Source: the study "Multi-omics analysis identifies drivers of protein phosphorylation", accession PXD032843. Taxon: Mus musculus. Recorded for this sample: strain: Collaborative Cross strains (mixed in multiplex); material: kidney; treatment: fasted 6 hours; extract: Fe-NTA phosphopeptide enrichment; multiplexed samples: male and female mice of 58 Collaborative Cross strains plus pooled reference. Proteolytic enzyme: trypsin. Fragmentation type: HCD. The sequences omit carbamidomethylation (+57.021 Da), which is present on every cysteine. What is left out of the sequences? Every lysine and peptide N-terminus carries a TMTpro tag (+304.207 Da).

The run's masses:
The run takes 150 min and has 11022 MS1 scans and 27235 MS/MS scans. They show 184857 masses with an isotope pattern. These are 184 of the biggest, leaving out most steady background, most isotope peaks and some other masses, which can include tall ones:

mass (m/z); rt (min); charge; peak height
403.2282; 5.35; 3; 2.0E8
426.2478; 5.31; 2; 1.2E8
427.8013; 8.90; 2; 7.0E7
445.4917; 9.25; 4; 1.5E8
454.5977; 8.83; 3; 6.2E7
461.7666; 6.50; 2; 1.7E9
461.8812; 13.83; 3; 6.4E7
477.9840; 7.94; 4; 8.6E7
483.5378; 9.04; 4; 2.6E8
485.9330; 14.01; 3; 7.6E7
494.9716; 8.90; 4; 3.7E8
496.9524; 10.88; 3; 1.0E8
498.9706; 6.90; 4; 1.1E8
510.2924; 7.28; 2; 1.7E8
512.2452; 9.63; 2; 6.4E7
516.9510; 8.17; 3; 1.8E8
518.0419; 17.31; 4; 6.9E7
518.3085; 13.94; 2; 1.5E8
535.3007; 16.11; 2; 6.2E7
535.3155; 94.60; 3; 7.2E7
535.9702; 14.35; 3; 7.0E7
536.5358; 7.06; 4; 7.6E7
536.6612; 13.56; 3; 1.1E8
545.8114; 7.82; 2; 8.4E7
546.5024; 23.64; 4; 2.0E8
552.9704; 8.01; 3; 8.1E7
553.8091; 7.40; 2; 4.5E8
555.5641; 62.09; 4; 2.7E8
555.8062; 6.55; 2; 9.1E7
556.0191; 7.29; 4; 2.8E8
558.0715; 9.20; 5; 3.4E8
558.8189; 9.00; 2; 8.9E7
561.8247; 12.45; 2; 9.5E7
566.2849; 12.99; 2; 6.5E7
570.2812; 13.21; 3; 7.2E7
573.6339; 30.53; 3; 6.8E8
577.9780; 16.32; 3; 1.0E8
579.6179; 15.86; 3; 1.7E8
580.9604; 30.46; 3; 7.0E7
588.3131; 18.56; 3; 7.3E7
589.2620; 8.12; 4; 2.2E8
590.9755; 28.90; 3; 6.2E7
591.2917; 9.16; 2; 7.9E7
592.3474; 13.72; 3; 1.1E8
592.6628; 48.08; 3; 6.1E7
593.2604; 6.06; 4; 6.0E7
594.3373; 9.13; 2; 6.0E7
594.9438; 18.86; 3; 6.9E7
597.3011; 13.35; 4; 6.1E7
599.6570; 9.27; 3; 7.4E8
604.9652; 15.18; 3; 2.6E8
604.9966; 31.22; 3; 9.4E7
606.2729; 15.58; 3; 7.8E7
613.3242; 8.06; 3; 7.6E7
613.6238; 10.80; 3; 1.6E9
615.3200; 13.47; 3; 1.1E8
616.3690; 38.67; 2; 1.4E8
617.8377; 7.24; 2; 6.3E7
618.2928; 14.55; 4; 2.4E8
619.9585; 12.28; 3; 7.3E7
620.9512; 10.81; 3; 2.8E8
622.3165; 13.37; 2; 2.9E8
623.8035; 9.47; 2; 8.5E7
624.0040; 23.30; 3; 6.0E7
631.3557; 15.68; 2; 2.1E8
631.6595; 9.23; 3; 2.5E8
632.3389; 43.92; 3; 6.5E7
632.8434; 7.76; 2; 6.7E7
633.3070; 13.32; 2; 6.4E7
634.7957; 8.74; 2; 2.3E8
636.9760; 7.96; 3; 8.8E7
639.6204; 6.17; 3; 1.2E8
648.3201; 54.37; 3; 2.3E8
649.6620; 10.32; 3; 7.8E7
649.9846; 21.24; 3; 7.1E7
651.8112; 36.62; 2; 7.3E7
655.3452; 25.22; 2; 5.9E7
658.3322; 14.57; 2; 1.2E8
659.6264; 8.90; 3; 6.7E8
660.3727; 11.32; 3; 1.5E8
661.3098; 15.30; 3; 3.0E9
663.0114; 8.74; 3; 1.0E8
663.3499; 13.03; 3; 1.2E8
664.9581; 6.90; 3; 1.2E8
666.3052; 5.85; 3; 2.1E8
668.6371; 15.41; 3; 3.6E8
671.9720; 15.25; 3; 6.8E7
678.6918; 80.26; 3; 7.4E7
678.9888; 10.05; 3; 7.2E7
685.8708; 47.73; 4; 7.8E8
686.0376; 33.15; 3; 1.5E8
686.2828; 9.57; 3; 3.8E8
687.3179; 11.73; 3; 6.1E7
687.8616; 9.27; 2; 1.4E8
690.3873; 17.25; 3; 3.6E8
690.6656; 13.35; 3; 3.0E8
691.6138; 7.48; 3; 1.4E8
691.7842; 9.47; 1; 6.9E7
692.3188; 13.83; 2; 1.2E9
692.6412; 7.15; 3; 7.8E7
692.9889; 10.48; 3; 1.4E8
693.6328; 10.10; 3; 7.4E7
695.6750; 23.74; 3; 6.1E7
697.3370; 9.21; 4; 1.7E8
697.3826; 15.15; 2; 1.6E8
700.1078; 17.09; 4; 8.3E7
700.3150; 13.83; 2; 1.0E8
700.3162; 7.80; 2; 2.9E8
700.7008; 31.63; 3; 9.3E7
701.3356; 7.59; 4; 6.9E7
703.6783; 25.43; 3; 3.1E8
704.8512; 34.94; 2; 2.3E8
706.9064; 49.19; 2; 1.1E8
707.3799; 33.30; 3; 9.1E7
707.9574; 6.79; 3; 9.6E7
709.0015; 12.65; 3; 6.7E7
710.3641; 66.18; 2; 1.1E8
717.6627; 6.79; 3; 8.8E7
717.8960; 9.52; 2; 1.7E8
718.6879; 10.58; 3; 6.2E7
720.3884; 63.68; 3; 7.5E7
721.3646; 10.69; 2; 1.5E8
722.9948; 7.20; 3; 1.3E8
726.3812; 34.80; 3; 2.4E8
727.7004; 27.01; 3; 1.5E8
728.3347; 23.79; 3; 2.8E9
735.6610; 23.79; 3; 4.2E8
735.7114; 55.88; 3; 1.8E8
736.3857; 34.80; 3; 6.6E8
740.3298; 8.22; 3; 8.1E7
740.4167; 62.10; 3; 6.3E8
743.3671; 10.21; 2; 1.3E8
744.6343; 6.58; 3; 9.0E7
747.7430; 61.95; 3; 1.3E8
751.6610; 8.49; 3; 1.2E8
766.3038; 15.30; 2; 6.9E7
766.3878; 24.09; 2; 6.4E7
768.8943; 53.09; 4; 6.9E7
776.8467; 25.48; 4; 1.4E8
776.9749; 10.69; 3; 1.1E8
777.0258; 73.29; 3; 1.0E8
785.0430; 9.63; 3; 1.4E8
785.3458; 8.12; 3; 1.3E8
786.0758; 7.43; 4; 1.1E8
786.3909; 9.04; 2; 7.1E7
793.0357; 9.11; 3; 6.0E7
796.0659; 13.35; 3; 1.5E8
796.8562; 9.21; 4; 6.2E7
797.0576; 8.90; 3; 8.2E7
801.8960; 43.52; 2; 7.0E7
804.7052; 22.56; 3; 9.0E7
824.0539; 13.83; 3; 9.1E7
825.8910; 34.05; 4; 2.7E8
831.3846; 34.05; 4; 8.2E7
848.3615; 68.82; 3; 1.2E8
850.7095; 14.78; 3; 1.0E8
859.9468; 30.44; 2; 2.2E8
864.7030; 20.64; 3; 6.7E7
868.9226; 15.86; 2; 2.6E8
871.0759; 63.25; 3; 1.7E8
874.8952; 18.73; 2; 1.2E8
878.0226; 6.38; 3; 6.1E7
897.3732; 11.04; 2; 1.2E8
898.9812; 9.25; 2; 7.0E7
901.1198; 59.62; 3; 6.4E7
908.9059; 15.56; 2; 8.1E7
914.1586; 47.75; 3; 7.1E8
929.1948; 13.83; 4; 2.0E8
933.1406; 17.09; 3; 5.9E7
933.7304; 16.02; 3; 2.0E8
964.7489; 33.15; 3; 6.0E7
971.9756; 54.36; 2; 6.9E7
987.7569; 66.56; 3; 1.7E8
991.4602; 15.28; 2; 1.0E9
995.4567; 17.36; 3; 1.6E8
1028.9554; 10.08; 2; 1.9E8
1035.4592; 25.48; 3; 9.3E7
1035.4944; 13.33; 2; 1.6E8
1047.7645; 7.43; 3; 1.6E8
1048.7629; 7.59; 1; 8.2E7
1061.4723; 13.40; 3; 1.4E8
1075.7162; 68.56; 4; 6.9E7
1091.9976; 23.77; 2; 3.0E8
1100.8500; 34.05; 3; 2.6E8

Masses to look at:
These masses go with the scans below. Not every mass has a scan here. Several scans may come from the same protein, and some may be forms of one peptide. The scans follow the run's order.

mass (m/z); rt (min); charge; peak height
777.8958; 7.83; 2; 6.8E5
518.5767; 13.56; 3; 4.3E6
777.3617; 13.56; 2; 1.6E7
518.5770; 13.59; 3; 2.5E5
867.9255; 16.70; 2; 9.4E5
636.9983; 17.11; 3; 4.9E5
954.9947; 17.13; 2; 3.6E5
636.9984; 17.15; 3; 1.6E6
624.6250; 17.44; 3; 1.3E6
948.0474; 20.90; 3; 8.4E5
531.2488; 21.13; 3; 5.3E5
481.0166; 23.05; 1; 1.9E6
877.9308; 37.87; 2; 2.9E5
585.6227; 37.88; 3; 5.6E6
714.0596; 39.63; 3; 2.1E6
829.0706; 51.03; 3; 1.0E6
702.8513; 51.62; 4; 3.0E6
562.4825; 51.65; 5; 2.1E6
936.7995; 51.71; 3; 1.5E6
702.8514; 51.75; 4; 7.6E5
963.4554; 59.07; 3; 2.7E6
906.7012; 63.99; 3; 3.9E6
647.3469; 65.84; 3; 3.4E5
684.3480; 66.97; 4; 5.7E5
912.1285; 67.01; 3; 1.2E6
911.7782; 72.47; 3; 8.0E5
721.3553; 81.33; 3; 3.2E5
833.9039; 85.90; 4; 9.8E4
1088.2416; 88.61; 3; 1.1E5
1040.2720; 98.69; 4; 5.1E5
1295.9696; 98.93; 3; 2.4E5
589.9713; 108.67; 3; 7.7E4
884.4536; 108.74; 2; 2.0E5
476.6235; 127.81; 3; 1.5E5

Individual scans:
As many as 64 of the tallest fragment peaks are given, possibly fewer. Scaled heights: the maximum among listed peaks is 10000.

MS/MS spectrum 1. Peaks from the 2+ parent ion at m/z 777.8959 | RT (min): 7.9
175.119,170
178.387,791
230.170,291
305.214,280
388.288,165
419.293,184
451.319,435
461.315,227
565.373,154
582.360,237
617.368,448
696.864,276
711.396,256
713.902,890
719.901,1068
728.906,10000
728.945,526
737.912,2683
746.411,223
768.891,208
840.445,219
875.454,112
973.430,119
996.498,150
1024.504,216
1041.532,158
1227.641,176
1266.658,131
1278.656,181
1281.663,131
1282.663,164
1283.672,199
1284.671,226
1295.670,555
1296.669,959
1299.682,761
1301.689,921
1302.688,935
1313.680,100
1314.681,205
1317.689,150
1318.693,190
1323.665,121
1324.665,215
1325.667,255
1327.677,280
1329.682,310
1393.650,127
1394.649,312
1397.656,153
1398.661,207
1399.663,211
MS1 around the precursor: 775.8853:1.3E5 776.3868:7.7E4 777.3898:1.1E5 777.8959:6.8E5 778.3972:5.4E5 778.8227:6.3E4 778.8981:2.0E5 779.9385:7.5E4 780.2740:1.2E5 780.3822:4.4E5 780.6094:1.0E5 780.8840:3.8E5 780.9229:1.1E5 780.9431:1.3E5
Assigned peaks: 305.214 intact tag | 451.319 y1 | 461.315 b1 | 582.360 y2 | 617.368 b3-H3PO4 | 711.396 y3 | 728.906 prec-H3PO4^2 | 746.411 b4-H3PO4 | 768.891 prec-H2O^2 | 840.445 y4 | 875.454 b5-H3PO4 | 973.430 b5 | 996.498 y6-H3PO4
Likeliest peptide: RSS[Phospho]EEMK
How sure: weak
Runners-up: RS[Phospho]SEEMK [weak]
These differ only in where the modification sits.
Protein: Cytospin-A (Specc1l, Q2KN98)

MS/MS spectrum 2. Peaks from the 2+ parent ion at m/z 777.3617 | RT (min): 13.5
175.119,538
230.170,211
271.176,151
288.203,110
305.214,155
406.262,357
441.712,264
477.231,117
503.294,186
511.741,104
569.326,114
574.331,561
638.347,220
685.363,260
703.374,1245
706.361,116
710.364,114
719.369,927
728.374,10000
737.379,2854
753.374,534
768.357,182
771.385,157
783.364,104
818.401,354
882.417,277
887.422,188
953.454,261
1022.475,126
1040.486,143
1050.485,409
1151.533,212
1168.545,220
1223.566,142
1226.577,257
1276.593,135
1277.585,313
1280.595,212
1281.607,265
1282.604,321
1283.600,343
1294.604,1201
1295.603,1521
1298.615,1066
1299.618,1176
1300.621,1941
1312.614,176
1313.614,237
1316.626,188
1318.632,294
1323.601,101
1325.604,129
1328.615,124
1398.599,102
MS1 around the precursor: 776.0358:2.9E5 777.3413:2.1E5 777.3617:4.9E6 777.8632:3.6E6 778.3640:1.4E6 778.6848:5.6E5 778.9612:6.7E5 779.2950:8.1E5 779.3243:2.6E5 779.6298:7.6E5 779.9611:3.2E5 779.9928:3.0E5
Assigned peaks: 175.119 y1 | 271.176 y2-NH3 | 288.203 y2 | 305.214 intact tag | 406.262 b1 | 503.294 y4 | 569.326 b2 | 574.331 y5 | 638.347 b3-H3PO4 | 685.363 y6-H2O | 703.374 y6 | 728.374 prec-H3PO4^2 | 753.374 b4-H3PO4 | 768.357 prec-H2O^2 | 818.401 y7 | 882.417 b5-H3PO4 | 887.422 y8-H3PO4 | 953.454 b6-H3PO4 | 1040.486 b7-H3PO4 | 1050.485 y9-H3PO4 | 1168.545 b8-H3PO4
Likeliest peptide: TYS[Phospho]DEASQLR
How sure: very strong
Runners-up: -
Protein: Rab11 family-interacting protein 5 (Rab11fip5, Q8R361)

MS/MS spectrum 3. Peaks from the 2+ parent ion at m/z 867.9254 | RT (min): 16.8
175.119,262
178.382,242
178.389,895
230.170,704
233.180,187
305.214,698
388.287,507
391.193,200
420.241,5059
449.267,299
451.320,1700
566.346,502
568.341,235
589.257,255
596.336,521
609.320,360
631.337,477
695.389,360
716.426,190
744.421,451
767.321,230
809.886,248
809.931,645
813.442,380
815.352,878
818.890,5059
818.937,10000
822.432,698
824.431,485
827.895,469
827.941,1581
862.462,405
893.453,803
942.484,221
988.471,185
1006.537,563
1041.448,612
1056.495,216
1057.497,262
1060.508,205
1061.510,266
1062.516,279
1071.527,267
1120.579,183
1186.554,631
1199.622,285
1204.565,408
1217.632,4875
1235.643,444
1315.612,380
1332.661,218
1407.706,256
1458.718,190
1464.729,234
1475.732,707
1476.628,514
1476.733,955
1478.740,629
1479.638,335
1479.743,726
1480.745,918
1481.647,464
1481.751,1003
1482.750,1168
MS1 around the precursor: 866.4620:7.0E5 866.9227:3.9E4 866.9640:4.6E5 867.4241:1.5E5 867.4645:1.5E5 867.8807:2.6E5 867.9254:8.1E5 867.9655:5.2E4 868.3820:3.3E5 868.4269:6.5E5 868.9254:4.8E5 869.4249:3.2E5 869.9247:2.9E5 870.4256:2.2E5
Assigned peaks: 305.214 intact tag | 420.241 b1 | 451.320 y1 | 566.346 y2 | 609.320 y8-H3PO4^2 | 631.337 b3 | 695.389 y3 | 716.426 a4 | 744.421 b4 | 813.442 b5-H3PO4 | 818.937 prec-H3PO4^2 | 824.431 y4 | 893.453 y5-H3PO4 | 942.484 b6-H3PO4 | 1006.537 y6-H3PO4 | 1071.527 b7-H3PO4 | 1120.579 y7-H3PO4 | 1186.554 b8-H3PO4 | 1217.632 y8-H3PO4 | 1315.612 y8
Likeliest peptide: DPNLS[Phospho]EEDK
How sure: very strong
Runners-up: -
Protein: Transport and Golgi organization protein 1 homolog (Mia3, Q8BI84)

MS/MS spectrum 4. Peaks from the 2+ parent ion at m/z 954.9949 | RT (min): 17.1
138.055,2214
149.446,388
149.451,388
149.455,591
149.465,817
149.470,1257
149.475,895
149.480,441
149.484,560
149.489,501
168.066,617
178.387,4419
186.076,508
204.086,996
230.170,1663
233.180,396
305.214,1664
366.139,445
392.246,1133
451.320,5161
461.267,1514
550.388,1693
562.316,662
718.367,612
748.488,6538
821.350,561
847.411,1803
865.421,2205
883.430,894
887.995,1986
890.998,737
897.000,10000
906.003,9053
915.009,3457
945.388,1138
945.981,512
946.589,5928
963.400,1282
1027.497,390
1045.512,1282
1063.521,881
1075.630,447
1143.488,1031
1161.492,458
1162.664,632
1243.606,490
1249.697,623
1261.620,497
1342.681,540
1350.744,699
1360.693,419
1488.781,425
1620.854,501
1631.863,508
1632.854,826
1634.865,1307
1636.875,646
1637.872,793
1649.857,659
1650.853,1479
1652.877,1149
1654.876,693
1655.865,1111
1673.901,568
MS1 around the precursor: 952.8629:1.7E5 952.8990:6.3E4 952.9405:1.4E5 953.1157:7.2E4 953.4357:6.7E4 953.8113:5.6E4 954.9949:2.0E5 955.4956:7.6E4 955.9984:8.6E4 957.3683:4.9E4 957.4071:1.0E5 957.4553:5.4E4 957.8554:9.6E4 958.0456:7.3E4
Assigned peaks: 305.214 intact tag | 392.246 b1 | 451.320 y1 | 461.267 b2-H3PO4 | 550.388 y2 | 562.316 b3-H3PO4 | 748.488 y4 | 865.421 b6-H3PO4 | 906.003 prec-H3PO4^2 | 945.388 b6-H2O | 945.981 prec-H2O^2 | 946.589 y6 | 963.400 b6 | 1063.521 b8-H3PO4 | 1075.630 y7 | 1143.488 b8-H2O | 1161.492 b8 | 1162.664 y8 | 1249.697 y9 | 1261.620 b10-H3PO4 | 1350.744 y10 | 1360.693 b11-H3PO4
Likeliest peptide: SS[Phospho]TSSEPTPTVK
How sure: strong
Runners-up: -
Protein: Cytospin-A (Specc1l, Q2KN98)

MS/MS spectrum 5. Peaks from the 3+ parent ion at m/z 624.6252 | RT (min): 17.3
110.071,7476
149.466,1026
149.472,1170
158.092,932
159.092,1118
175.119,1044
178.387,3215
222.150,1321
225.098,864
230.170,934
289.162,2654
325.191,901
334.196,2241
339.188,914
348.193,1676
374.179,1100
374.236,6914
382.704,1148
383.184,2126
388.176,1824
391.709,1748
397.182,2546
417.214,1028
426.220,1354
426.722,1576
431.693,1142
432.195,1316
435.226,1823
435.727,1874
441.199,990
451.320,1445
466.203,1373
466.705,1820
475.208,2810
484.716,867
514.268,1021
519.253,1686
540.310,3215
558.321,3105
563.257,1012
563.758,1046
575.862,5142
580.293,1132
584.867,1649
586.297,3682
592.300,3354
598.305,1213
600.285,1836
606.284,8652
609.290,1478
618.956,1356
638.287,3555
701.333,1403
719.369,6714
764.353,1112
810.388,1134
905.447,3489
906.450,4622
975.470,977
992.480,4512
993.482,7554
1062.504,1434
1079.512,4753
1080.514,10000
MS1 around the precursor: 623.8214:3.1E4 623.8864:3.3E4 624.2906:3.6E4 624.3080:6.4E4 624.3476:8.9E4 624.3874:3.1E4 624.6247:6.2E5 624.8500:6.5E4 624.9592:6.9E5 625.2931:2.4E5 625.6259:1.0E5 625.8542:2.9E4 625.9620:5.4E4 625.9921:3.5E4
Assigned peaks: 110.071 Imm-H | 158.092 y1-NH3 | 159.092 Imm-W | 175.119 y1 | 225.098 internal SH | 289.162 y3 | 348.193 b4-H3PO4^2 | 388.176 b4-H2O^2 | 391.709 b5-H3PO4^2 | 397.182 b4^2 | 431.693 b5-H2O^2 | 435.226 b6-H3PO4^2 | 435.727 b6-H3PO4^2 isotope | 475.208 b6-H2O^2 | 519.253 y5 | 558.321 b3-H3PO4 | 606.284 y6 | 638.287 b3-H2O | 719.369 y7 | 905.447 y8 | 992.480 y9 | 1079.512 y10
Likeliest peptide: S[Phospho]PSHSSWLSTEGGR
How sure: very strong
Runners-up: -
Protein: Rab11 family-interacting protein 5 (Rab11fip5, Q8R361)

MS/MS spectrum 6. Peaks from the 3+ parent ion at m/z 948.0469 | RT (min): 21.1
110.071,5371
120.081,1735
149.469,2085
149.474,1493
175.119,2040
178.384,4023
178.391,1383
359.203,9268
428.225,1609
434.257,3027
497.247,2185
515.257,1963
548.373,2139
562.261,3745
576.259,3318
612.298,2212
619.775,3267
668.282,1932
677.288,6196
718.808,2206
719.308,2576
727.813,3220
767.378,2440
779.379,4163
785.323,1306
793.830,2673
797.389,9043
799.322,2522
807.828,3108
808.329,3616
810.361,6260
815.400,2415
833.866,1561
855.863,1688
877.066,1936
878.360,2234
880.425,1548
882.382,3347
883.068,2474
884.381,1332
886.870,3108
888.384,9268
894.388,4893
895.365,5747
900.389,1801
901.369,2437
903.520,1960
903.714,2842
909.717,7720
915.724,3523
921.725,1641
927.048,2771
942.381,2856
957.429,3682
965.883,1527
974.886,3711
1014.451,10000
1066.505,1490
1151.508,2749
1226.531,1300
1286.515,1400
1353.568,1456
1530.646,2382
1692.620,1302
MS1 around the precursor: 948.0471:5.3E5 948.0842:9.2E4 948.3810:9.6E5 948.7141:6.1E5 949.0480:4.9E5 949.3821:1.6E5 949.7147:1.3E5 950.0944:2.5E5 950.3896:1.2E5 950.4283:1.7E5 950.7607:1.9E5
Assigned peaks: 110.071 Imm-H | 120.081 Imm-F | 175.119 y1 | 359.203 y3 | 428.225 y4-H3PO4 | 434.257 b1 | 515.257 y5-H3PO4 | 576.259 b7^2 | 619.775 b8^2 | 668.282 b9-H2O^2 | 677.288 b9^2 | 718.808 b10-H2O^2 | 719.308 b10-H2O^2 isotope | 727.813 b10^2 | 797.389 y8-H3PO4 | 807.828 b11^2 | 808.329 b11^2 isotope | 810.361 b4 | 895.365 y8 | 957.429 b5 | 1014.451 b6 | 1151.508 b7 | 1353.568 b9
Likeliest peptide: ECSEFGHSDTCWM[Oxidation]PGQSS[Phospho]PSR
How sure: strong
Runners-up: -
Protein: Protocadherin 1 (Pcdh1, F7BJK1)

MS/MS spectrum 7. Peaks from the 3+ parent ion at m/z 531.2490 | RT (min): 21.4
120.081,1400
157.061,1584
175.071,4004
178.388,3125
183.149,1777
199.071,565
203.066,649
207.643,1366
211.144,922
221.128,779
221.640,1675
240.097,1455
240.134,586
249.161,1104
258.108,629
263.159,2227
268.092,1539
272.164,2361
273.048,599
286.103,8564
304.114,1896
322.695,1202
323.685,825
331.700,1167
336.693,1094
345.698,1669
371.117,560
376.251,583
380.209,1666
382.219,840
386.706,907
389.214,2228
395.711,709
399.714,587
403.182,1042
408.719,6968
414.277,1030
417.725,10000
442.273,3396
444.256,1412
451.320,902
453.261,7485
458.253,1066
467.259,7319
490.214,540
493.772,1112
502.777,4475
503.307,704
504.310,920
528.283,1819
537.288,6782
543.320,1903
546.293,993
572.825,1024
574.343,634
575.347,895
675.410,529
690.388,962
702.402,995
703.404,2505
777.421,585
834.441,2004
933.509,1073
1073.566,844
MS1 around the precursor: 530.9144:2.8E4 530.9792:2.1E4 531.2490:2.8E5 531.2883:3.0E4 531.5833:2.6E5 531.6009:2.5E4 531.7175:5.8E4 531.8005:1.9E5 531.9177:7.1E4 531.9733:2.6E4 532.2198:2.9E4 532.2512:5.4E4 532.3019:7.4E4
Assigned peaks: 120.081 Imm-F | 175.071 y2-H3PO4 | 221.640 b1^2 | 263.159 b2-H2O^2 | 272.164 b2^2 | 273.048 y2 | 304.114 y3-H3PO4 | 336.693 b3-H2O^2 | 345.698 b3^2 | 380.209 b4-H2O^2 | 389.214 b4^2 | 403.182 y4-H3PO4 | 408.719 b5-H2O^2 | 414.277 a1 | 417.725 b5^2 | 442.273 b1 | 458.253 b6-H2O^2 | 467.259 b6^2 | 490.214 y5-H3PO4 | 493.772 b7-H2O^2 | 502.777 b7^2 | 537.288 b8-H2O^2 | 543.320 b2 | 546.293 b8^2 | 690.388 b3 | 777.421 b4 | 834.441 b5 | 933.509 b6 | 1073.566 b8-H2O
Likeliest peptide: HTFSGVASVES[Phospho]S
How sure: weak
Runners-up: HTFSGVASVESS[Phospho] [weak]
These differ only in where the modification sits.
Protein: Alpha-2-HS-glycoprotein (AHSG, P12763, Bos taurus), a common contaminant

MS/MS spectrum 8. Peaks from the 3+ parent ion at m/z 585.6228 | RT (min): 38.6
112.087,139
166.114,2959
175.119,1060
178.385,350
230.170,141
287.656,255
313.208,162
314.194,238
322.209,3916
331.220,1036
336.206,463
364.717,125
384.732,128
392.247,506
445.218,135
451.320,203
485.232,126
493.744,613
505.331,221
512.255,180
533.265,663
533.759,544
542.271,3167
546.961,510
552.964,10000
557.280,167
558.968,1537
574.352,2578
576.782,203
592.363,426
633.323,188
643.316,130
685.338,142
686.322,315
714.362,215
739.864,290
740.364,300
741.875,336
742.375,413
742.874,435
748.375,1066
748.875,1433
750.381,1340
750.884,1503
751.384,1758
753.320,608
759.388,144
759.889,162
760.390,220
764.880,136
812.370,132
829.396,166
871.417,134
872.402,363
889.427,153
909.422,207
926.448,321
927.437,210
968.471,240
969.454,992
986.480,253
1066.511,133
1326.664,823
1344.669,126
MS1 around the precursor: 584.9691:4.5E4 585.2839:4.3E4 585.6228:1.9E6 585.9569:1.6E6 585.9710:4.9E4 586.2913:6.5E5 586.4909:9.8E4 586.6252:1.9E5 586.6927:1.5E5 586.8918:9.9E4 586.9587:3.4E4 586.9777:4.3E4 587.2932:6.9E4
Assigned peaks: 112.087 Imm-R-NH3 | 166.114 y2^2 | 175.119 y1 | 287.656 y4^2 | 313.208 y2-H2O | 314.194 y2-NH3 | 331.220 y2 | 392.247 b1 | 445.218 y6^2 | 485.232 y7-NH3^2 | 493.744 y7^2 | 505.331 b2 | 533.265 y8-H2O^2 | 533.759 y8-NH3^2 | 542.271 y8^2 | 552.964 prec-H3PO4^3 | 557.280 y4-NH3 | 574.352 b3-H3PO4 | 576.782 y9-H3PO4^2 | 633.323 y10-H3PO4^2 | 685.338 y5-H2O | 686.322 y5-NH3 | 753.320 internal PPWEQD | 812.370 internal PWEQDR | 871.417 y6-H2O | 872.402 y6-NH3 | 889.427 y6 | 968.471 y7-H2O | 969.454 y7-NH3 | 986.480 y7 | 1066.511 y8-NH3 | 1326.664 b9-H3PO4
Likeliest peptide: SLS[Phospho]PPWEQDRR
How sure: very strong
Runners-up: -
Protein: Melanoma inhibitory activity protein 2 (Mia2, Q91ZV0)

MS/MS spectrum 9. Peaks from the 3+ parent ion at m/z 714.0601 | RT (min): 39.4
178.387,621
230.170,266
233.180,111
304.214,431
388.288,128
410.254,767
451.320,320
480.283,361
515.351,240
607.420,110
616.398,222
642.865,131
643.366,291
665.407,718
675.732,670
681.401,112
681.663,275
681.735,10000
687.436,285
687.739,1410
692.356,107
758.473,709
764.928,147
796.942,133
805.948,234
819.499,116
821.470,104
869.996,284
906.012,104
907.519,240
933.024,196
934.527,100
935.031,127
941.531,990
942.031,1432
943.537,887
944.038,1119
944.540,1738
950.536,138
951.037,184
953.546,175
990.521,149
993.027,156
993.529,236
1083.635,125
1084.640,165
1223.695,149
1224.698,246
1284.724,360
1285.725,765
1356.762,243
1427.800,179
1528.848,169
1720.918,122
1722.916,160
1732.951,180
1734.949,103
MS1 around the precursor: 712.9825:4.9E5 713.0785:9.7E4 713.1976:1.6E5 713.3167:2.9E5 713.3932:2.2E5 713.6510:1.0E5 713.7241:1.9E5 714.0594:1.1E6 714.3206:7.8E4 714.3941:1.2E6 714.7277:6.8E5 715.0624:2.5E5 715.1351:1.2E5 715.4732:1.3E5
Assigned peaks: 304.214 y2^2 | 410.254 y4^2 | 451.320 y1 | 480.283 y6-H3PO4^2 | 515.351 b2 | 607.420 y2 | 616.398 b3 | 642.865 y9-H3PO4^2 | 681.401 prec-H3PO4^3 | 687.436 b4 | 758.473 b5 | 819.499 y4 | 1083.635 b8 | 1084.640 b8 isotope | 1223.695 b10-H3PO4 | 1284.724 y9-H3PO4
Likeliest peptide: PLTAAPVEAS[Phospho]PDRK
How sure: very strong
Runners-up: -
Protein: Rab11 family-interacting protein 5 (Rab11fip5, Q8R361)

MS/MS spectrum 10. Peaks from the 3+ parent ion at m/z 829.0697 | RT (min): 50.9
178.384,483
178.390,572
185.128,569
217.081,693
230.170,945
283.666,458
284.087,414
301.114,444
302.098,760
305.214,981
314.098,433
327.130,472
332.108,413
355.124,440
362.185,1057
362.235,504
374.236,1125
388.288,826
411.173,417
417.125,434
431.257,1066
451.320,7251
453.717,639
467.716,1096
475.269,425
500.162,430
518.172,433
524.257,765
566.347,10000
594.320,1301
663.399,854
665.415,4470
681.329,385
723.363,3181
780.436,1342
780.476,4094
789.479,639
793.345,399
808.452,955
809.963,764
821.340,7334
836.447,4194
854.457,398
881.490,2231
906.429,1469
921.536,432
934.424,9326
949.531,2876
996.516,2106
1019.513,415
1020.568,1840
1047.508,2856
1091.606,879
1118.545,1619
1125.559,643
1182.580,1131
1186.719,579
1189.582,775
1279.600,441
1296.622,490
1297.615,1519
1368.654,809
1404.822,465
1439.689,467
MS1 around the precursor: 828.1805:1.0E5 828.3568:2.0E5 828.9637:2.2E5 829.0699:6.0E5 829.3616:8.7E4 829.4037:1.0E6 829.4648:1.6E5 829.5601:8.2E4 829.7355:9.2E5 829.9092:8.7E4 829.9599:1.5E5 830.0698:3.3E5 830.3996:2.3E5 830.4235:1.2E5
Assigned peaks: 185.128 internal IA | 217.081 internal DT | 284.087 internal GED-H2O | 301.114 internal NGE | 302.098 internal GED | 305.214 intact tag | 314.098 internal DTD-H2O | 332.108 internal DTD | 362.235 b1 | 431.257 b2-H3PO4 | 451.320 y1 | 566.347 y2 | 594.320 b3-H3PO4 | 665.415 y3 | 723.363 b4-H3PO4 | 780.436 y4 | 793.345 a4 | 821.340 b4 | 836.447 b5-H3PO4 | 881.490 y5 | 906.429 a5 | 934.424 b5 | 949.531 b6-H3PO4 | 996.516 y6 | 1019.513 a6 | 1020.568 b7-H3PO4 | 1047.508 b6 | 1091.606 b8-H3PO4 | 1118.545 b7 | 1125.559 y7 | 1182.580 y8 | 1189.582 b8 | 1279.600 y9-NH3 | 1296.622 y9
Likeliest peptide: GS[Phospho]YEIIAANGEDTDVDK
How sure: very strong
Runners-up: -
Protein: Coagulation factor V (F5, O88783)

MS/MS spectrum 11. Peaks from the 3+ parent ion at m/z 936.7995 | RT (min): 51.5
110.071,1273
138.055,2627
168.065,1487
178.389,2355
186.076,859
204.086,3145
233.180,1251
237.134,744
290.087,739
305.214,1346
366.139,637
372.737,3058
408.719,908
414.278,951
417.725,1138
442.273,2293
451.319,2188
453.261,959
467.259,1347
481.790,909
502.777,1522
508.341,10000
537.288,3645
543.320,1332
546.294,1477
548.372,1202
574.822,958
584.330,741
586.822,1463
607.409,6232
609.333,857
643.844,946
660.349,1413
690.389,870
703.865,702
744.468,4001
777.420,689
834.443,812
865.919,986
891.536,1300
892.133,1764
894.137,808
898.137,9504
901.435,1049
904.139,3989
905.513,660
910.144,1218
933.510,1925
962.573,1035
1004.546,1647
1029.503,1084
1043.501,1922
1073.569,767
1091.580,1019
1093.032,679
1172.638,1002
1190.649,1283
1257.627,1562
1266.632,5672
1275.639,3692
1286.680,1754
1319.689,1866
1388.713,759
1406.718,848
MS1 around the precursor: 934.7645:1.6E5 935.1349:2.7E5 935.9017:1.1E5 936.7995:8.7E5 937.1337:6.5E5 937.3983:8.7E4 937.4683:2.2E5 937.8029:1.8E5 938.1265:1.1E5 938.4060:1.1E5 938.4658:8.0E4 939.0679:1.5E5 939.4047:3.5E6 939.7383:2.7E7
Assigned peaks: 110.071 Imm-H | 237.134 internal HV | 305.214 intact tag | 372.737 y4^2 | 408.719 b5-H2O^2 | 414.278 a1 | 417.725 b5^2 | 442.273 b1 | 451.319 y1 | 467.259 b6^2 | 481.790 y6^2 | 502.777 b7^2 | 508.341 y2 | 537.288 b8-H2O^2 | 543.320 b2 | 546.294 b8^2 | 574.822 y8^2 | 586.822 b9-H2O^2 | 607.409 y3 | 609.333 y9-H3PO4^2 | 660.349 b10^2 | 690.389 b3 | 703.865 b11^2 | 744.468 y4 | 777.420 b4 | 834.443 b5 | 891.536 y5 | 904.139 prec-H3PO4^3 | 905.513 a6 | 933.510 b6 | 962.573 y6 | 1004.546 b7 | 1073.569 b8-H2O | 1091.580 b8 | 1172.638 b9-H2O | 1190.649 b9 | 1319.689 b10 | 1388.713 b11-H2O | 1406.718 b11
Likeliest peptide: HTFSGVASVESSS[Phospho]GEAFHVGK
How sure: strong
Runners-up: HTFSGVASVESS[Phospho]SGEAFHVGK [very weak]
These differ only in where the modification sits.
Protein: Alpha-2-HS-glycoprotein (AHSG, P12763, Bos taurus), a common contaminant

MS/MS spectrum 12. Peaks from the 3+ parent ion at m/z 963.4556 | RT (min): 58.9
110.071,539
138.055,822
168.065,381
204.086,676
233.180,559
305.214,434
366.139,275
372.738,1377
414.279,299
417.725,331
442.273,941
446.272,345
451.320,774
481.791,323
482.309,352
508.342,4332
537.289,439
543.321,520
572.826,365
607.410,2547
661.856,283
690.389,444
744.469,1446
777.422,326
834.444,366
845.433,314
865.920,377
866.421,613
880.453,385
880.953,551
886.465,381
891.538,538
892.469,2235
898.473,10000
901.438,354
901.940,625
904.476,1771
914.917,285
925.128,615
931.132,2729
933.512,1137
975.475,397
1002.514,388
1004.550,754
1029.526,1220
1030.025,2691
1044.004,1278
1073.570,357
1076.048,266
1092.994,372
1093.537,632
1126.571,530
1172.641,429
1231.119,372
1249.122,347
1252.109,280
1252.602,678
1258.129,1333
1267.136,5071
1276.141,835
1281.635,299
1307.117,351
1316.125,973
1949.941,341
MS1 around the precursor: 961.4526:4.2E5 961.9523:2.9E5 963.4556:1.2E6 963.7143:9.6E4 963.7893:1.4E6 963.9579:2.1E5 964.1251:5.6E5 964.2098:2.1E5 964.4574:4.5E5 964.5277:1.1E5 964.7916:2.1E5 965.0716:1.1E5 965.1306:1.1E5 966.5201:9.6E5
Against scan 11, the neutral mass is about 79.97 Da heavier. The peaks in common include scan 11's b7, y1, y2, y3, y4, y4^2, y5 and y6^2.
Assigned peaks: 110.071 Imm-H | 305.214 intact tag | 372.738 y4^2 | 414.279 a1 | 417.725 b5^2 | 442.273 b1 | 446.272 y5^2 | 451.320 y1 | 481.791 y6^2 | 508.342 y2 | 537.289 b8-H3PO4^2 | 543.321 b2 | 607.410 y3 | 661.856 y10^2 | 690.389 b3 | 744.469 y4 | 777.422 b4 | 834.444 b5 | 891.538 y5 | 933.512 b6 | 1004.550 b7 | 1073.570 b8-H3PO4 | 1172.641 b9-H3PO4 | 1252.602 b9-H2O
Likeliest peptide: HTFSGVAS[Phospho]VES[Phospho]SSGEAFHVGK
How sure: moderate
Runners-up: HTFSGVAS[Phospho]VESS[Phospho]SGEAFHVGK [very weak]; HTFSGVAS[Phospho]VESSS[Phospho]GEAFHVGK [very weak]
These differ only in where the modification sits.
Protein: Alpha-2-HS-glycoprotein (AHSG, P12763, Bos taurus), a common contaminant

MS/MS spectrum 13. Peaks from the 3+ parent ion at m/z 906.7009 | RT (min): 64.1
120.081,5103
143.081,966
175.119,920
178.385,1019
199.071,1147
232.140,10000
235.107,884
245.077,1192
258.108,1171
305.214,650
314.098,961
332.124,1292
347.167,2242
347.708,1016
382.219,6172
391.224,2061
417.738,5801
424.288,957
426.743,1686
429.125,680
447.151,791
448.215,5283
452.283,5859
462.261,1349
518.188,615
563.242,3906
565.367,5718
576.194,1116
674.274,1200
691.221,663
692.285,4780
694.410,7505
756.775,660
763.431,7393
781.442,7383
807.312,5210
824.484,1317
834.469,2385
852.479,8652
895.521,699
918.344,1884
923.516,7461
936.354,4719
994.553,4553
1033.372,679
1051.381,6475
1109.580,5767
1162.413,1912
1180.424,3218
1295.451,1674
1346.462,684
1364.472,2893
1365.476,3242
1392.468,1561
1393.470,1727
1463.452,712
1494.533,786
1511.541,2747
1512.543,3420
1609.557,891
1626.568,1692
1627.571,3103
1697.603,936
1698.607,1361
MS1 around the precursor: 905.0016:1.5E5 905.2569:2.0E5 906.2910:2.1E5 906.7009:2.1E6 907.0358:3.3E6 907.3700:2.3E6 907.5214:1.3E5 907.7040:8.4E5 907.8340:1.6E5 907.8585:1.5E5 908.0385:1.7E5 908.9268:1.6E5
Assigned peaks: none
Likeliest peptide: none found

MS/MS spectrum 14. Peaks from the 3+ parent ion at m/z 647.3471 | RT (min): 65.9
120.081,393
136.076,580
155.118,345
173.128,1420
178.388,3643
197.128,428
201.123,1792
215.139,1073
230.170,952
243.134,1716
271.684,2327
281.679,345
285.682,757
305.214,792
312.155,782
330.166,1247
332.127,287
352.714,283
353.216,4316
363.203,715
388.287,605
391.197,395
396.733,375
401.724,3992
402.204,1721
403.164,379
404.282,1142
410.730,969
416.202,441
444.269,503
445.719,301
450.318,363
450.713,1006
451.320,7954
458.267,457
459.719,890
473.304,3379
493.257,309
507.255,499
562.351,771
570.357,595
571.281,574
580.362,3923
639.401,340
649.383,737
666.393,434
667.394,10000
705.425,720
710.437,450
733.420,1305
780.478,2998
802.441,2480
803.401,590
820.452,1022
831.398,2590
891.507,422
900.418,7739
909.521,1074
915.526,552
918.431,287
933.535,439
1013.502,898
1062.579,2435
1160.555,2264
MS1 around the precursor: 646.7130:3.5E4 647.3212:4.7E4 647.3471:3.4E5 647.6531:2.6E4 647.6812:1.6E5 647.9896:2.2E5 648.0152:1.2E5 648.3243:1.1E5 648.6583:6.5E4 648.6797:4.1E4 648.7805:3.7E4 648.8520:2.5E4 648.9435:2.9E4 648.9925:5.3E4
Assigned peaks: 136.076 Imm-Y | 173.128 internal SL-CO | 201.123 internal SL | 215.139 internal LE-CO | 243.134 internal LE | 281.679 y2-H2O^2 | 305.214 intact tag | 312.155 internal SLE-H2O | 330.166 internal SLE | 404.282 b1 | 451.320 y1 | 473.304 b2-H3PO4 | 562.351 y2-H2O | 570.357 b3-H3PO4 | 571.281 b2 | 580.362 y2 | 649.383 y3-H2O | 667.394 y3 | 733.420 b4-H3PO4 | 780.478 y4 | 803.401 a4 | 820.452 b5-H3PO4 | 831.398 b4 | 891.507 y5-H2O | 900.418 b5-H2O | 909.521 y5 | 918.431 b5 | 933.535 b6-H3PO4 | 1013.502 b6-H2O | 1062.579 b7-H3PO4 | 1160.555 b7
Likeliest peptide: VS[Phospho]PYSLEISEK
How sure: very strong
Runners-up: -
Protein: tRNA endonuclease ANKZF1 (Ankzf1, Q80UU1)

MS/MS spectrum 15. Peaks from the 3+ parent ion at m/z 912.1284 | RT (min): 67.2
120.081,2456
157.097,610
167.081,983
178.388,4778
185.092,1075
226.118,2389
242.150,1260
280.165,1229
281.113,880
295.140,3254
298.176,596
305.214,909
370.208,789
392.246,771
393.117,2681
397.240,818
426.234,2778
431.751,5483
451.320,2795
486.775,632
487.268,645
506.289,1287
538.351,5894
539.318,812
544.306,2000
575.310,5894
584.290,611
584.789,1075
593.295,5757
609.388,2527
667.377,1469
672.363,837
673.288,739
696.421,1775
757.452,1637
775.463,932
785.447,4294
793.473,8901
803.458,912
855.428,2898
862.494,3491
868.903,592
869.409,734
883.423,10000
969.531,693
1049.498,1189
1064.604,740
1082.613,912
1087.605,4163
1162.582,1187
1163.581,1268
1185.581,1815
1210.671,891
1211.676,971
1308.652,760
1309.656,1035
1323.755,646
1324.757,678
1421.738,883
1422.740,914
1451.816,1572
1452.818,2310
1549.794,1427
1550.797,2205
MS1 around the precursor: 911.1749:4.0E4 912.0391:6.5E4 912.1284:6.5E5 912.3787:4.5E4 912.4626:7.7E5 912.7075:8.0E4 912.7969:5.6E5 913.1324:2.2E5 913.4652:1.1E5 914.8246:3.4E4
Assigned peaks: 157.097 internal PS-CO | 167.081 internal PS-H2O | 185.092 internal PS | 226.118 internal QP | 242.150 internal IQ | 280.165 internal LPS-H2O | 298.176 internal LPS | 305.214 intact tag | 370.208 internal QLQ | 392.246 b1 | 393.117 internal PQS[Phospho] | 397.240 y5^2 | 426.234 internal PSIQ | 431.751 y6-H3PO4^2 | 451.320 y1 | 506.289 b2 | 538.351 y2 | 539.318 internal PSIQL | 544.306 y8-H3PO4^2 | 575.310 b3-H3PO4 | 584.290 y8-H2O^2 | 593.295 y8^2 | 609.388 y3 | 667.377 internal PSIQLQ | 672.363 b4-H3PO4 | 673.288 b3 | 696.421 y4 | 775.463 y5-H2O | 785.447 b5-H3PO4 | 793.473 y5 | 855.428 a5 | 862.494 y6-H3PO4 | 883.423 b5 | 969.531 b7-H3PO4 | 1049.498 b7-H2O | 1082.613 b8-H3PO4 | 1087.605 y8-H3PO4 | 1162.582 b8-H2O | 1163.581 b8-H2O isotope | 1185.581 y8 | 1210.671 b9-H3PO4 | 1211.676 b9-H3PO4 isotope | 1308.652 b9 | 1309.656 b9 isotope | 1323.755 b10-H3PO4 | 1324.757 b10-H3PO4 isotope | 1421.738 b10 | 1422.740 b10 isotope | 1451.816 b11-H3PO4 | 1452.818 b11-H3PO4 isotope | 1549.794 b11 | 1550.797 b11 isotope
Likeliest peptide: SNS[Phospho]PLPSIQLQPQS[Phospho]PSASK
How sure: very strong
Runners-up: -
Protein: Protocadherin 1 (Pcdh1, F7BJK1)

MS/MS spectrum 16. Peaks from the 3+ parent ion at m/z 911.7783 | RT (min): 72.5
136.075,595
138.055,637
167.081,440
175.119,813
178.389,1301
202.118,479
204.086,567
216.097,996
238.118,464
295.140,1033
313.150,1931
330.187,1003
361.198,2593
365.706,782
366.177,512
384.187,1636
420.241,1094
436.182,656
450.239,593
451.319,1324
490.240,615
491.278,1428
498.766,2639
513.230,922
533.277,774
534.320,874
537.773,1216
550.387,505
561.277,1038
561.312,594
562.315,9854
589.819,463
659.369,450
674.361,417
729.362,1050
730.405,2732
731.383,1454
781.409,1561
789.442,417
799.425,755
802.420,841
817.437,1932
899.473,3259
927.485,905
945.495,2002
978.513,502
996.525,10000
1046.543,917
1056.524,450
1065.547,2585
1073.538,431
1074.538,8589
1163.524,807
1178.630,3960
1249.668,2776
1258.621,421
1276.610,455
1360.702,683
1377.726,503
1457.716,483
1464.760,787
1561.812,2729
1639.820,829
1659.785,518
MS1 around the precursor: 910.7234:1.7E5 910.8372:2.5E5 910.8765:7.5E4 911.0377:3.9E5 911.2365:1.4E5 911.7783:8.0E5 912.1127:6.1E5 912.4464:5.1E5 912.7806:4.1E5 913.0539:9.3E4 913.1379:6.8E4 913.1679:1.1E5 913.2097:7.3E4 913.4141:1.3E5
Assigned peaks: 175.119 y1 | 216.097 internal SQ | 295.140 internal PSQ-H2O | 313.150 internal PSQ | 361.198 y2 | 384.187 internal PASQ | 420.241 b1 | 450.239 y8^2 | 490.240 y3 | 491.278 b2 | 498.766 y9^2 | 513.230 internal PASQE | 533.277 y10-H3PO4^2 | 534.320 a3 | 561.277 y4 | 562.315 b3 | 589.819 y11-H3PO4^2 | 659.369 b4 | 674.361 y5 | 730.405 b5 | 731.383 y6 | 781.409 y15-H3PO4^2 | 789.442 a6 | 799.425 b6-H2O | 802.420 y7 | 817.437 b6 | 899.473 y8 | 927.485 b7-H2O | 945.495 b7 | 978.513 y9-H2O | 996.525 y9 | 1046.543 a8 | 1056.524 b8-H2O | 1065.547 y10-H3PO4 | 1074.538 b8 | 1163.524 y10 | 1178.630 y11-H3PO4 | 1249.668 y12-H3PO4 | 1258.621 b10 | 1276.610 y11 | 1377.726 y13-H3PO4 | 1457.716 b12 | 1464.760 y14-H3PO4 | 1561.812 y15-H3PO4 | 1639.820 b14-H3PO4 | 1659.785 y15
Likeliest peptide: DAAPASQEPSQALS[Phospho]PPAGLAEWR
How sure: very strong
Runners-up: -
Protein: Acyl-coenzyme A diphosphatase NUDT19 (Nudt19, P11930)

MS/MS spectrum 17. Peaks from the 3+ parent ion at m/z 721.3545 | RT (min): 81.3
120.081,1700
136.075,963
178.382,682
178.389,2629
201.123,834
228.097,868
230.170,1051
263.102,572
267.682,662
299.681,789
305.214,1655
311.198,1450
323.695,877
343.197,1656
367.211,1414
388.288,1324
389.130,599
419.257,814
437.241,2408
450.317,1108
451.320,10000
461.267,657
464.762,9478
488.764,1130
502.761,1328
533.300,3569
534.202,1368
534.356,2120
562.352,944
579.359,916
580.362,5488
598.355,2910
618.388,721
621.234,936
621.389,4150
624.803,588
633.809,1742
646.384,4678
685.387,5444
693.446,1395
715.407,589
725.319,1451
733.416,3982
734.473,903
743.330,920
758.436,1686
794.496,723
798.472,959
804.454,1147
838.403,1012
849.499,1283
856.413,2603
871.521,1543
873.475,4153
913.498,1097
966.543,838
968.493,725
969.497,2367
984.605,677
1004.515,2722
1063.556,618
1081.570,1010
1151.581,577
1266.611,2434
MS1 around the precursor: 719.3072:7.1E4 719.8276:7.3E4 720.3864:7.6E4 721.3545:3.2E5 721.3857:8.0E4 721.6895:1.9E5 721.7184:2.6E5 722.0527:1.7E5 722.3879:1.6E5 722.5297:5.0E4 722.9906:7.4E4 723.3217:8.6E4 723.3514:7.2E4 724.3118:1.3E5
Assigned peaks: 120.081 Imm-F | 201.123 internal LS | 263.102 internal FD | 267.682 y2-CH4SO^2 | 299.681 y2^2 | 305.214 intact tag | 311.198 y3-CH4SO^2 | 343.197 y3^2 | 419.257 b1 | 451.320 y1 | 533.300 b2 | 534.356 y2-CH4SO | 598.355 y2 | 618.388 a3 | 621.389 y3-CH4SO | 646.384 b3 | 685.387 y3 | 715.407 b4-H2O | 733.416 b4 | 734.473 y4-CH4SO | 798.472 y4 | 804.454 b5 | 849.499 y5-CH4SO | 873.475 b6-H3PO4 | 913.498 y5 | 1004.515 b7-H3PO4 | 1151.581 b8-H3PO4 | 1266.611 b9-H3PO4
Likeliest peptide: NNLSAS[Phospho]MFDLSM[Oxidation]K
How sure: very strong
Runners-up: -
Protein: Rab11 family-interacting protein 5 (Rab11fip5, Q8R361)

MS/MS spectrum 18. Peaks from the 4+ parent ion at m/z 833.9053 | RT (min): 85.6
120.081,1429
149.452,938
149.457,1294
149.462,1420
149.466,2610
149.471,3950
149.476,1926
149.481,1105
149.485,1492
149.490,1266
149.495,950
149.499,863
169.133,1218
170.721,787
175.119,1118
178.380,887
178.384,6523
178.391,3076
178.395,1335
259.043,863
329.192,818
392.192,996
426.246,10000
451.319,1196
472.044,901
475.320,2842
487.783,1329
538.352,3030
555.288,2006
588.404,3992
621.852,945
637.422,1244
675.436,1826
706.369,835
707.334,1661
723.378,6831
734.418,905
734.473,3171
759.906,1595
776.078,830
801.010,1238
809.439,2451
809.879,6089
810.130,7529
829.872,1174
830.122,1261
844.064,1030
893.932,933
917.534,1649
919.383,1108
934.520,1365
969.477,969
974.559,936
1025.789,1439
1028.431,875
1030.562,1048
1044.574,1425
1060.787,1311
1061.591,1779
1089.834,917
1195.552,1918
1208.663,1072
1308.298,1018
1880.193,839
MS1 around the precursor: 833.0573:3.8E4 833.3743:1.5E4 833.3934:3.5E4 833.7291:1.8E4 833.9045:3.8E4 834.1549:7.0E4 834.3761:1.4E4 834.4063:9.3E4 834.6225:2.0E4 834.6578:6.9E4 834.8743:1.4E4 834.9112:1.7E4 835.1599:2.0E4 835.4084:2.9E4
Assigned peaks: 120.081 Imm-F | 175.119 y1 | 329.192 y3 | 426.246 y4 | 475.320 b2 | 555.288 y5 | 588.404 b3 | 675.436 b4 | 723.378 y7 | 893.932 y18-NH3^2 | 917.534 b6 | 974.559 b7 | 1030.562 y10 | 1044.574 b8-NH3 | 1061.591 b8 | 1208.663 b9
Likeliest peptide: GLLSQNGSFGPS[Phospho]PVSGGECSPPLPAEPPGR
How sure: weak
Runners-up: GLLSQNGSFGPSPVSGGECS[Phospho]PPLPAEPPGR [weak]; GLLSQNGSFGPSPVS[Phospho]GGECSPPLPAEPPGR [very weak]
These differ only in where the modification sits.
Protein: Transport and Golgi organization protein 1 homolog (Mia3, Q8BI84)

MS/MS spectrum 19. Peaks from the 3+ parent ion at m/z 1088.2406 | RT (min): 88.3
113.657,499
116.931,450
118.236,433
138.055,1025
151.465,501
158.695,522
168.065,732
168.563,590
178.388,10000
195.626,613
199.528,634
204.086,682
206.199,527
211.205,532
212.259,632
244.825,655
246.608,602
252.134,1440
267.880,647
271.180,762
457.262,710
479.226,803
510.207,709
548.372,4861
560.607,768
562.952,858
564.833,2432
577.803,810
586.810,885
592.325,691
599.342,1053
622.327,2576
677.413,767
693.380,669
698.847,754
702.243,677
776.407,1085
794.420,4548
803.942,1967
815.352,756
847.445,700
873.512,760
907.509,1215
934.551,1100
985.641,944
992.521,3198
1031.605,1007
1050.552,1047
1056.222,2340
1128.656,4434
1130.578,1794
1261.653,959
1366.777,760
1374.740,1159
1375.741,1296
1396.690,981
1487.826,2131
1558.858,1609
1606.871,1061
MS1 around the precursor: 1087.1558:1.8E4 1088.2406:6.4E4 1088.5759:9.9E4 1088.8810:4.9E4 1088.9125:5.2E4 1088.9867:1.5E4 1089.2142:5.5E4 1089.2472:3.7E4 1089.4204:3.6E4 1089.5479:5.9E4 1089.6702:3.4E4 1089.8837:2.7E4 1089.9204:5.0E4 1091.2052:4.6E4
Assigned peaks: 252.134 internal PPG | 548.372 y2 | 564.833 y8^2 | 592.325 b3 | 599.342 y9-H3PO4^2 | 677.413 y3 | 776.407 b5-H2O | 794.420 b5 | 803.942 y14-H3PO4^2 | 934.551 y6 | 992.521 b7 | 1031.605 y7 | 1128.656 y8 | 1261.653 b10 | 1374.740 b11 | 1375.741 b11 isotope | 1487.826 b12 | 1558.858 b13 | 1606.871 y14-H3PO4
Likeliest peptide: ADTTTPTPTAILAPGSPAS[Phospho]PPGSLEPK
How sure: weak
Runners-up: ADTTTPTPTAILAPGS[Phospho]PASPPGSLEPK [weak]
These differ only in where the modification sits.
Protein: Bromodomain-containing protein 2 (Brd2, Q7JJ13)

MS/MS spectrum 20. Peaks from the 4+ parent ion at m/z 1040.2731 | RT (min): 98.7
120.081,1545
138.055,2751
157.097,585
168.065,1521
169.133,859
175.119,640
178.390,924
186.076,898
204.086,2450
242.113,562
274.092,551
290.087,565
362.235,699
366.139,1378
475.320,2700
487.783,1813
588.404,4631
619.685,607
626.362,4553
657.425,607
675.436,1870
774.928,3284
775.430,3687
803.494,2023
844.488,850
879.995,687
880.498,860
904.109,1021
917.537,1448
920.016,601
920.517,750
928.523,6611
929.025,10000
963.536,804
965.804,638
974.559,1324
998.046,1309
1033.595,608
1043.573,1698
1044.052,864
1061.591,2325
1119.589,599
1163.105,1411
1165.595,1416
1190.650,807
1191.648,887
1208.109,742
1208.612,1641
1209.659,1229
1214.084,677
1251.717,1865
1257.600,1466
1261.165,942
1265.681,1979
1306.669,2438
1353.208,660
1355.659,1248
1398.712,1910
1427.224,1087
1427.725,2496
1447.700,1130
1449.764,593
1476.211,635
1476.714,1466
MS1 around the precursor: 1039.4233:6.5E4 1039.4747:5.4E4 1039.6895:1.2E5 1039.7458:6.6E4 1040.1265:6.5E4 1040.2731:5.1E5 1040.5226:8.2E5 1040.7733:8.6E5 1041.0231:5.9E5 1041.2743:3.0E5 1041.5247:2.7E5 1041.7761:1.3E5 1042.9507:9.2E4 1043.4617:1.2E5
Assigned peaks: 120.081 Imm-F | 175.119 y1 | 242.113 internal GPS | 362.235 b1 | 475.320 b2 | 588.404 b3 | 626.362 y12^2 | 657.425 b4-H2O | 675.436 b4 | 774.928 y15^2 | 775.430 y15^2 isotope | 803.494 b5 | 844.488 y8 | 879.995 y17^2 | 880.498 y17^2 isotope | 917.537 b6 | 920.016 y18-NH3^2 | 920.517 y18-NH3^2 isotope | 928.523 y18^2 | 929.025 y18^2 isotope | 974.559 b7 | 1033.595 a8 | 1043.573 b8-H2O | 1061.591 b8 | 1190.650 b9-H2O | 1191.648 b9-H2O isotope | 1208.109 y24-H3PO4^2 | 1208.612 y24-H3PO4^2 isotope | 1251.717 y12 | 1265.681 b10 | 1449.764 b12
Likeliest peptide: GLLSQNGSFGPSPVSGGECS[Phospho]PPLPAEPPGRPLSATLSR
How sure: moderate
Runners-up: GLLSQNGSFGPSPVS[Phospho]GGECSPPLPAEPPGRPLSATLSR [very weak]
These differ only in where the modification sits.
Protein: Transport and Golgi organization protein 1 homolog (Mia3, Q8BI84)

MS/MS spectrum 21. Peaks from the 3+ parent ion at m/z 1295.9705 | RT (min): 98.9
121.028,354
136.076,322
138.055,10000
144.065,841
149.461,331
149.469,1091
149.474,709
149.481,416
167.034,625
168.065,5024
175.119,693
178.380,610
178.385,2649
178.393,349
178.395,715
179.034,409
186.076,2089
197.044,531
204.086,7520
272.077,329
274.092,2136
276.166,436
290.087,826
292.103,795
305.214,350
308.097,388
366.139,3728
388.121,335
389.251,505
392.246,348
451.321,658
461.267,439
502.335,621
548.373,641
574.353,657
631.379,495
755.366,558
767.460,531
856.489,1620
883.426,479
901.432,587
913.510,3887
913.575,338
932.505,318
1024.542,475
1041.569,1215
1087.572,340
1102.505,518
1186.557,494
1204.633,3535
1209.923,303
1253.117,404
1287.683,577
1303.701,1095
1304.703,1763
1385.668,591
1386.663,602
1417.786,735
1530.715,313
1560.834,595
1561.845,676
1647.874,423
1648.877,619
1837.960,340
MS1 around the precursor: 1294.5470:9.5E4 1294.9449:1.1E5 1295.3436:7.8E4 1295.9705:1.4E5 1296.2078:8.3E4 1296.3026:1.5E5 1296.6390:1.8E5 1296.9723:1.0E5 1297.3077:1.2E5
Assigned peaks: 136.076 Imm-Y | 175.119 y1 | 276.166 y2 | 305.214 intact tag | 389.251 y3 | 392.246 b1 | 461.267 b2-H3PO4 | 502.335 y4 | 574.353 b3-H3PO4 | 631.379 y5 | 755.366 b4-H2O | 856.489 y8 | 883.426 b5-H2O | 901.432 b5 | 913.510 y9 | 1024.542 y10-NH3 | 1041.569 y10 | 1102.505 b7 | 1204.633 y11 | 1303.701 y12 | 1385.668 b10-H2O | 1386.663 b10-H2O isotope | 1560.834 y15 | 1561.845 y15 isotope | 1647.874 y16 | 1648.877 y16 isotope
Likeliest peptide: SS[Phospho]LTQSNTSLGSDSTLSSTSGSLVYQGPGAELLTR
How sure: strong
Runners-up: -
Protein: Rab11 family-interacting protein 5 (Rab11fip5, Q8R361)

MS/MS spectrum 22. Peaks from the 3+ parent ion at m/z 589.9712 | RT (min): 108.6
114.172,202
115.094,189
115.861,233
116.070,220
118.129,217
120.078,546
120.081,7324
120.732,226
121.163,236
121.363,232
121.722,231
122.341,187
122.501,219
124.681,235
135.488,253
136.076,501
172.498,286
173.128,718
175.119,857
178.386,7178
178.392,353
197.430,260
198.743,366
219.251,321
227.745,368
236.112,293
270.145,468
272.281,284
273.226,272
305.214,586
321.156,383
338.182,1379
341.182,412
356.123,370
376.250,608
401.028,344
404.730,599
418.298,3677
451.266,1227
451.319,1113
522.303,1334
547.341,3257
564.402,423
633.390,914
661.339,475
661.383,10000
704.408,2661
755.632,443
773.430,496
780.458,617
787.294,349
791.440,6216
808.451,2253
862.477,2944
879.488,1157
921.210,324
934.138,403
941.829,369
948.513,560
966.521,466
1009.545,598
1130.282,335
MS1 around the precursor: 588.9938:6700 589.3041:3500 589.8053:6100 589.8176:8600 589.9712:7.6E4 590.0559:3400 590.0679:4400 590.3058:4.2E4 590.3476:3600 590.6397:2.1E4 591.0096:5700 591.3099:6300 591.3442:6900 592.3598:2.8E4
Assigned peaks: 120.081 Imm-F | 136.076 Imm-Y | 175.119 y1 | 305.214 intact tag | 321.156 y2-NH3 | 338.182 y2 | 418.298 b1 | 451.266 y3 | 522.303 y4 | 547.341 b2 | 633.390 a3 | 661.383 b3 | 704.408 y6-H3PO4 | 780.458 a4 | 808.451 b4 | 879.488 b5 | 948.513 b6-H2O | 966.521 b6 | 1009.545 y9-H3PO4
Likeliest peptide: LENFASLS[Phospho]ALYR
How sure: very strong
Runners-up: -
Protein: Acyl-coenzyme A diphosphatase NUDT19 (Nudt19, P11930)

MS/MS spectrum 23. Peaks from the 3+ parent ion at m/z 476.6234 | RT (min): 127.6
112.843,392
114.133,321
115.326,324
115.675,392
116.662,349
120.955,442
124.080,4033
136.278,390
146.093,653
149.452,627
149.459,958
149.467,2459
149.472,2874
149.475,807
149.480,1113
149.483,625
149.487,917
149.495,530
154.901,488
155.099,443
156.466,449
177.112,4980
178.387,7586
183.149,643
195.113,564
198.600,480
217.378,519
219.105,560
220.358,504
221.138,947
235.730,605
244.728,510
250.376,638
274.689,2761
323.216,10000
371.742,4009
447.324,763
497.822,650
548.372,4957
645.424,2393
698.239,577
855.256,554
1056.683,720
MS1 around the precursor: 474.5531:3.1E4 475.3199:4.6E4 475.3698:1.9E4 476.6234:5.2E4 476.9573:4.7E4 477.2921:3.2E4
Assigned peaks: none
Likeliest peptide: unknown

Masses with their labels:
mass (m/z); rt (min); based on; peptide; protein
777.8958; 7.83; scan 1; RSS[Phospho]EEMK (site uncertain); Specc1l
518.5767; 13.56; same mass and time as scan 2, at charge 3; TYS[Phospho]DEASQLR; Rab11fip5
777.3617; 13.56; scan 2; TYS[Phospho]DEASQLR; Rab11fip5
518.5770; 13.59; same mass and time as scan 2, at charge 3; TYS[Phospho]DEASQLR; Rab11fip5
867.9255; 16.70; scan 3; DPNLS[Phospho]EEDK; Mia3
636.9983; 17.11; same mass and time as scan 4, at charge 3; SS[Phospho]TSSEPTPTVK; Specc1l
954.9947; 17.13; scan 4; SS[Phospho]TSSEPTPTVK; Specc1l
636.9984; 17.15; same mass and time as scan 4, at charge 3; SS[Phospho]TSSEPTPTVK; Specc1l
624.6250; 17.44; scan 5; S[Phospho]PSHSSWLSTEGGR; Rab11fip5
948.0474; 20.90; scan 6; ECSEFGHSDTCWM[Oxidation]PGQSS[Phospho]PSR; Pcdh1
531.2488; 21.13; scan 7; HTFSGVASVES[Phospho]S (site uncertain); AHSG of Bos taurus, a contaminant
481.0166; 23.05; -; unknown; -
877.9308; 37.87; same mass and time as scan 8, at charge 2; SLS[Phospho]PPWEQDRR; Mia2
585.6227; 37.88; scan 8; SLS[Phospho]PPWEQDRR; Mia2
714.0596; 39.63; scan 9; PLTAAPVEAS[Phospho]PDRK; Rab11fip5
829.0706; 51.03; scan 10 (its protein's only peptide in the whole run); GS[Phospho]YEIIAANGEDTDVDK; F5 (rests on one peptide)
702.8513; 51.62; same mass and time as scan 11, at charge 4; HTFSGVASVESSS[Phospho]GEAFHVGK (site uncertain); AHSG of Bos taurus, a contaminant
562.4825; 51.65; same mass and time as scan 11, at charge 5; HTFSGVASVESSS[Phospho]GEAFHVGK (site uncertain); AHSG of Bos taurus, a contaminant
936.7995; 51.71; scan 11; HTFSGVASVESSS[Phospho]GEAFHVGK (site uncertain); AHSG of Bos taurus, a contaminant
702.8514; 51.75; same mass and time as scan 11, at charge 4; HTFSGVASVESSS[Phospho]GEAFHVGK (site uncertain); AHSG of Bos taurus, a contaminant
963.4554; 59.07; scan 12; HTFSGVAS[Phospho]VES[Phospho]SSGEAFHVGK (site uncertain); AHSG of Bos taurus, a contaminant
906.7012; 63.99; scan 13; unknown; -
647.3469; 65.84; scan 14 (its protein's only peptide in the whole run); VS[Phospho]PYSLEISEK; Ankzf1 (rests on one peptide)
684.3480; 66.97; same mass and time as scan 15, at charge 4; SNS[Phospho]PLPSIQLQPQS[Phospho]PSASK; Pcdh1
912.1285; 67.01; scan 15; SNS[Phospho]PLPSIQLQPQS[Phospho]PSASK; Pcdh1
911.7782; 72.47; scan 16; DAAPASQEPSQALS[Phospho]PPAGLAEWR; Nudt19
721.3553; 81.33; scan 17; NNLSAS[Phospho]MFDLSM[Oxidation]K; Rab11fip5
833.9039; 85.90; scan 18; GLLSQNGSFGPS[Phospho]PVSGGECSPPLPAEPPGR (site uncertain); Mia3
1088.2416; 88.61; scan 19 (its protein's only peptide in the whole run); ADTTTPTPTAILAPGSPAS[Phospho]PPGSLEPK (site uncertain); Brd2 (rests on one peptide)
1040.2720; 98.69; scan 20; GLLSQNGSFGPSPVSGGECS[Phospho]PPLPAEPPGRPLSATLSR (site uncertain); Mia3
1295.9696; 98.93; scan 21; SS[Phospho]LTQSNTSLGSDSTLSSTSGSLVYQGPGAELLTR; Rab11fip5
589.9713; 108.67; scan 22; LENFASLS[Phospho]ALYR; Nudt19
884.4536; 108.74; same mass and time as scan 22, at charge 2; LENFASLS[Phospho]ALYR; Nudt19
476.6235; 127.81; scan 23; unknown; -

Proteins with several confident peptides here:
- Scans 1 and 4: 2 peptides of Cytospin-A (Specc1l, Q2KN98). These scans cover residues 832-843 and 947-953 of its 1118 residues.
- Scans 2, 5, 9, 17 and 21: 5 peptides of Rab11 family-interacting protein 5 (Rab11fip5, Q8R361). These scans cover residues 171-183, 243-291, 305-314 and 521-534 of its 645 residues.
- Scans 3, 18 and 20: 3 peptides of Transport and Golgi organization protein 1 homolog (Mia3, Q8BI84). These scans cover residues 358-366 and 1686-1723 of its 1930 residues.
- Scans 6 and 15: 2 peptides of Protocadherin 1 (Pcdh1, F7BJK1). These scans cover residues 810-828 and 962-982 of its 1077 residues.
- Scans 7, 11 and 12: 2 peptides of Alpha-2-HS-glycoprotein (AHSG, P12763, Bos taurus), a common contaminant. These scans cover residues 313-333 of its 359 residues.
- Scans 16 and 22: 2 peptides of Acyl-coenzyme A diphosphatase NUDT19 (Nudt19, P11930). These scans cover residues 126-148 and 246-257 of its 357 residues.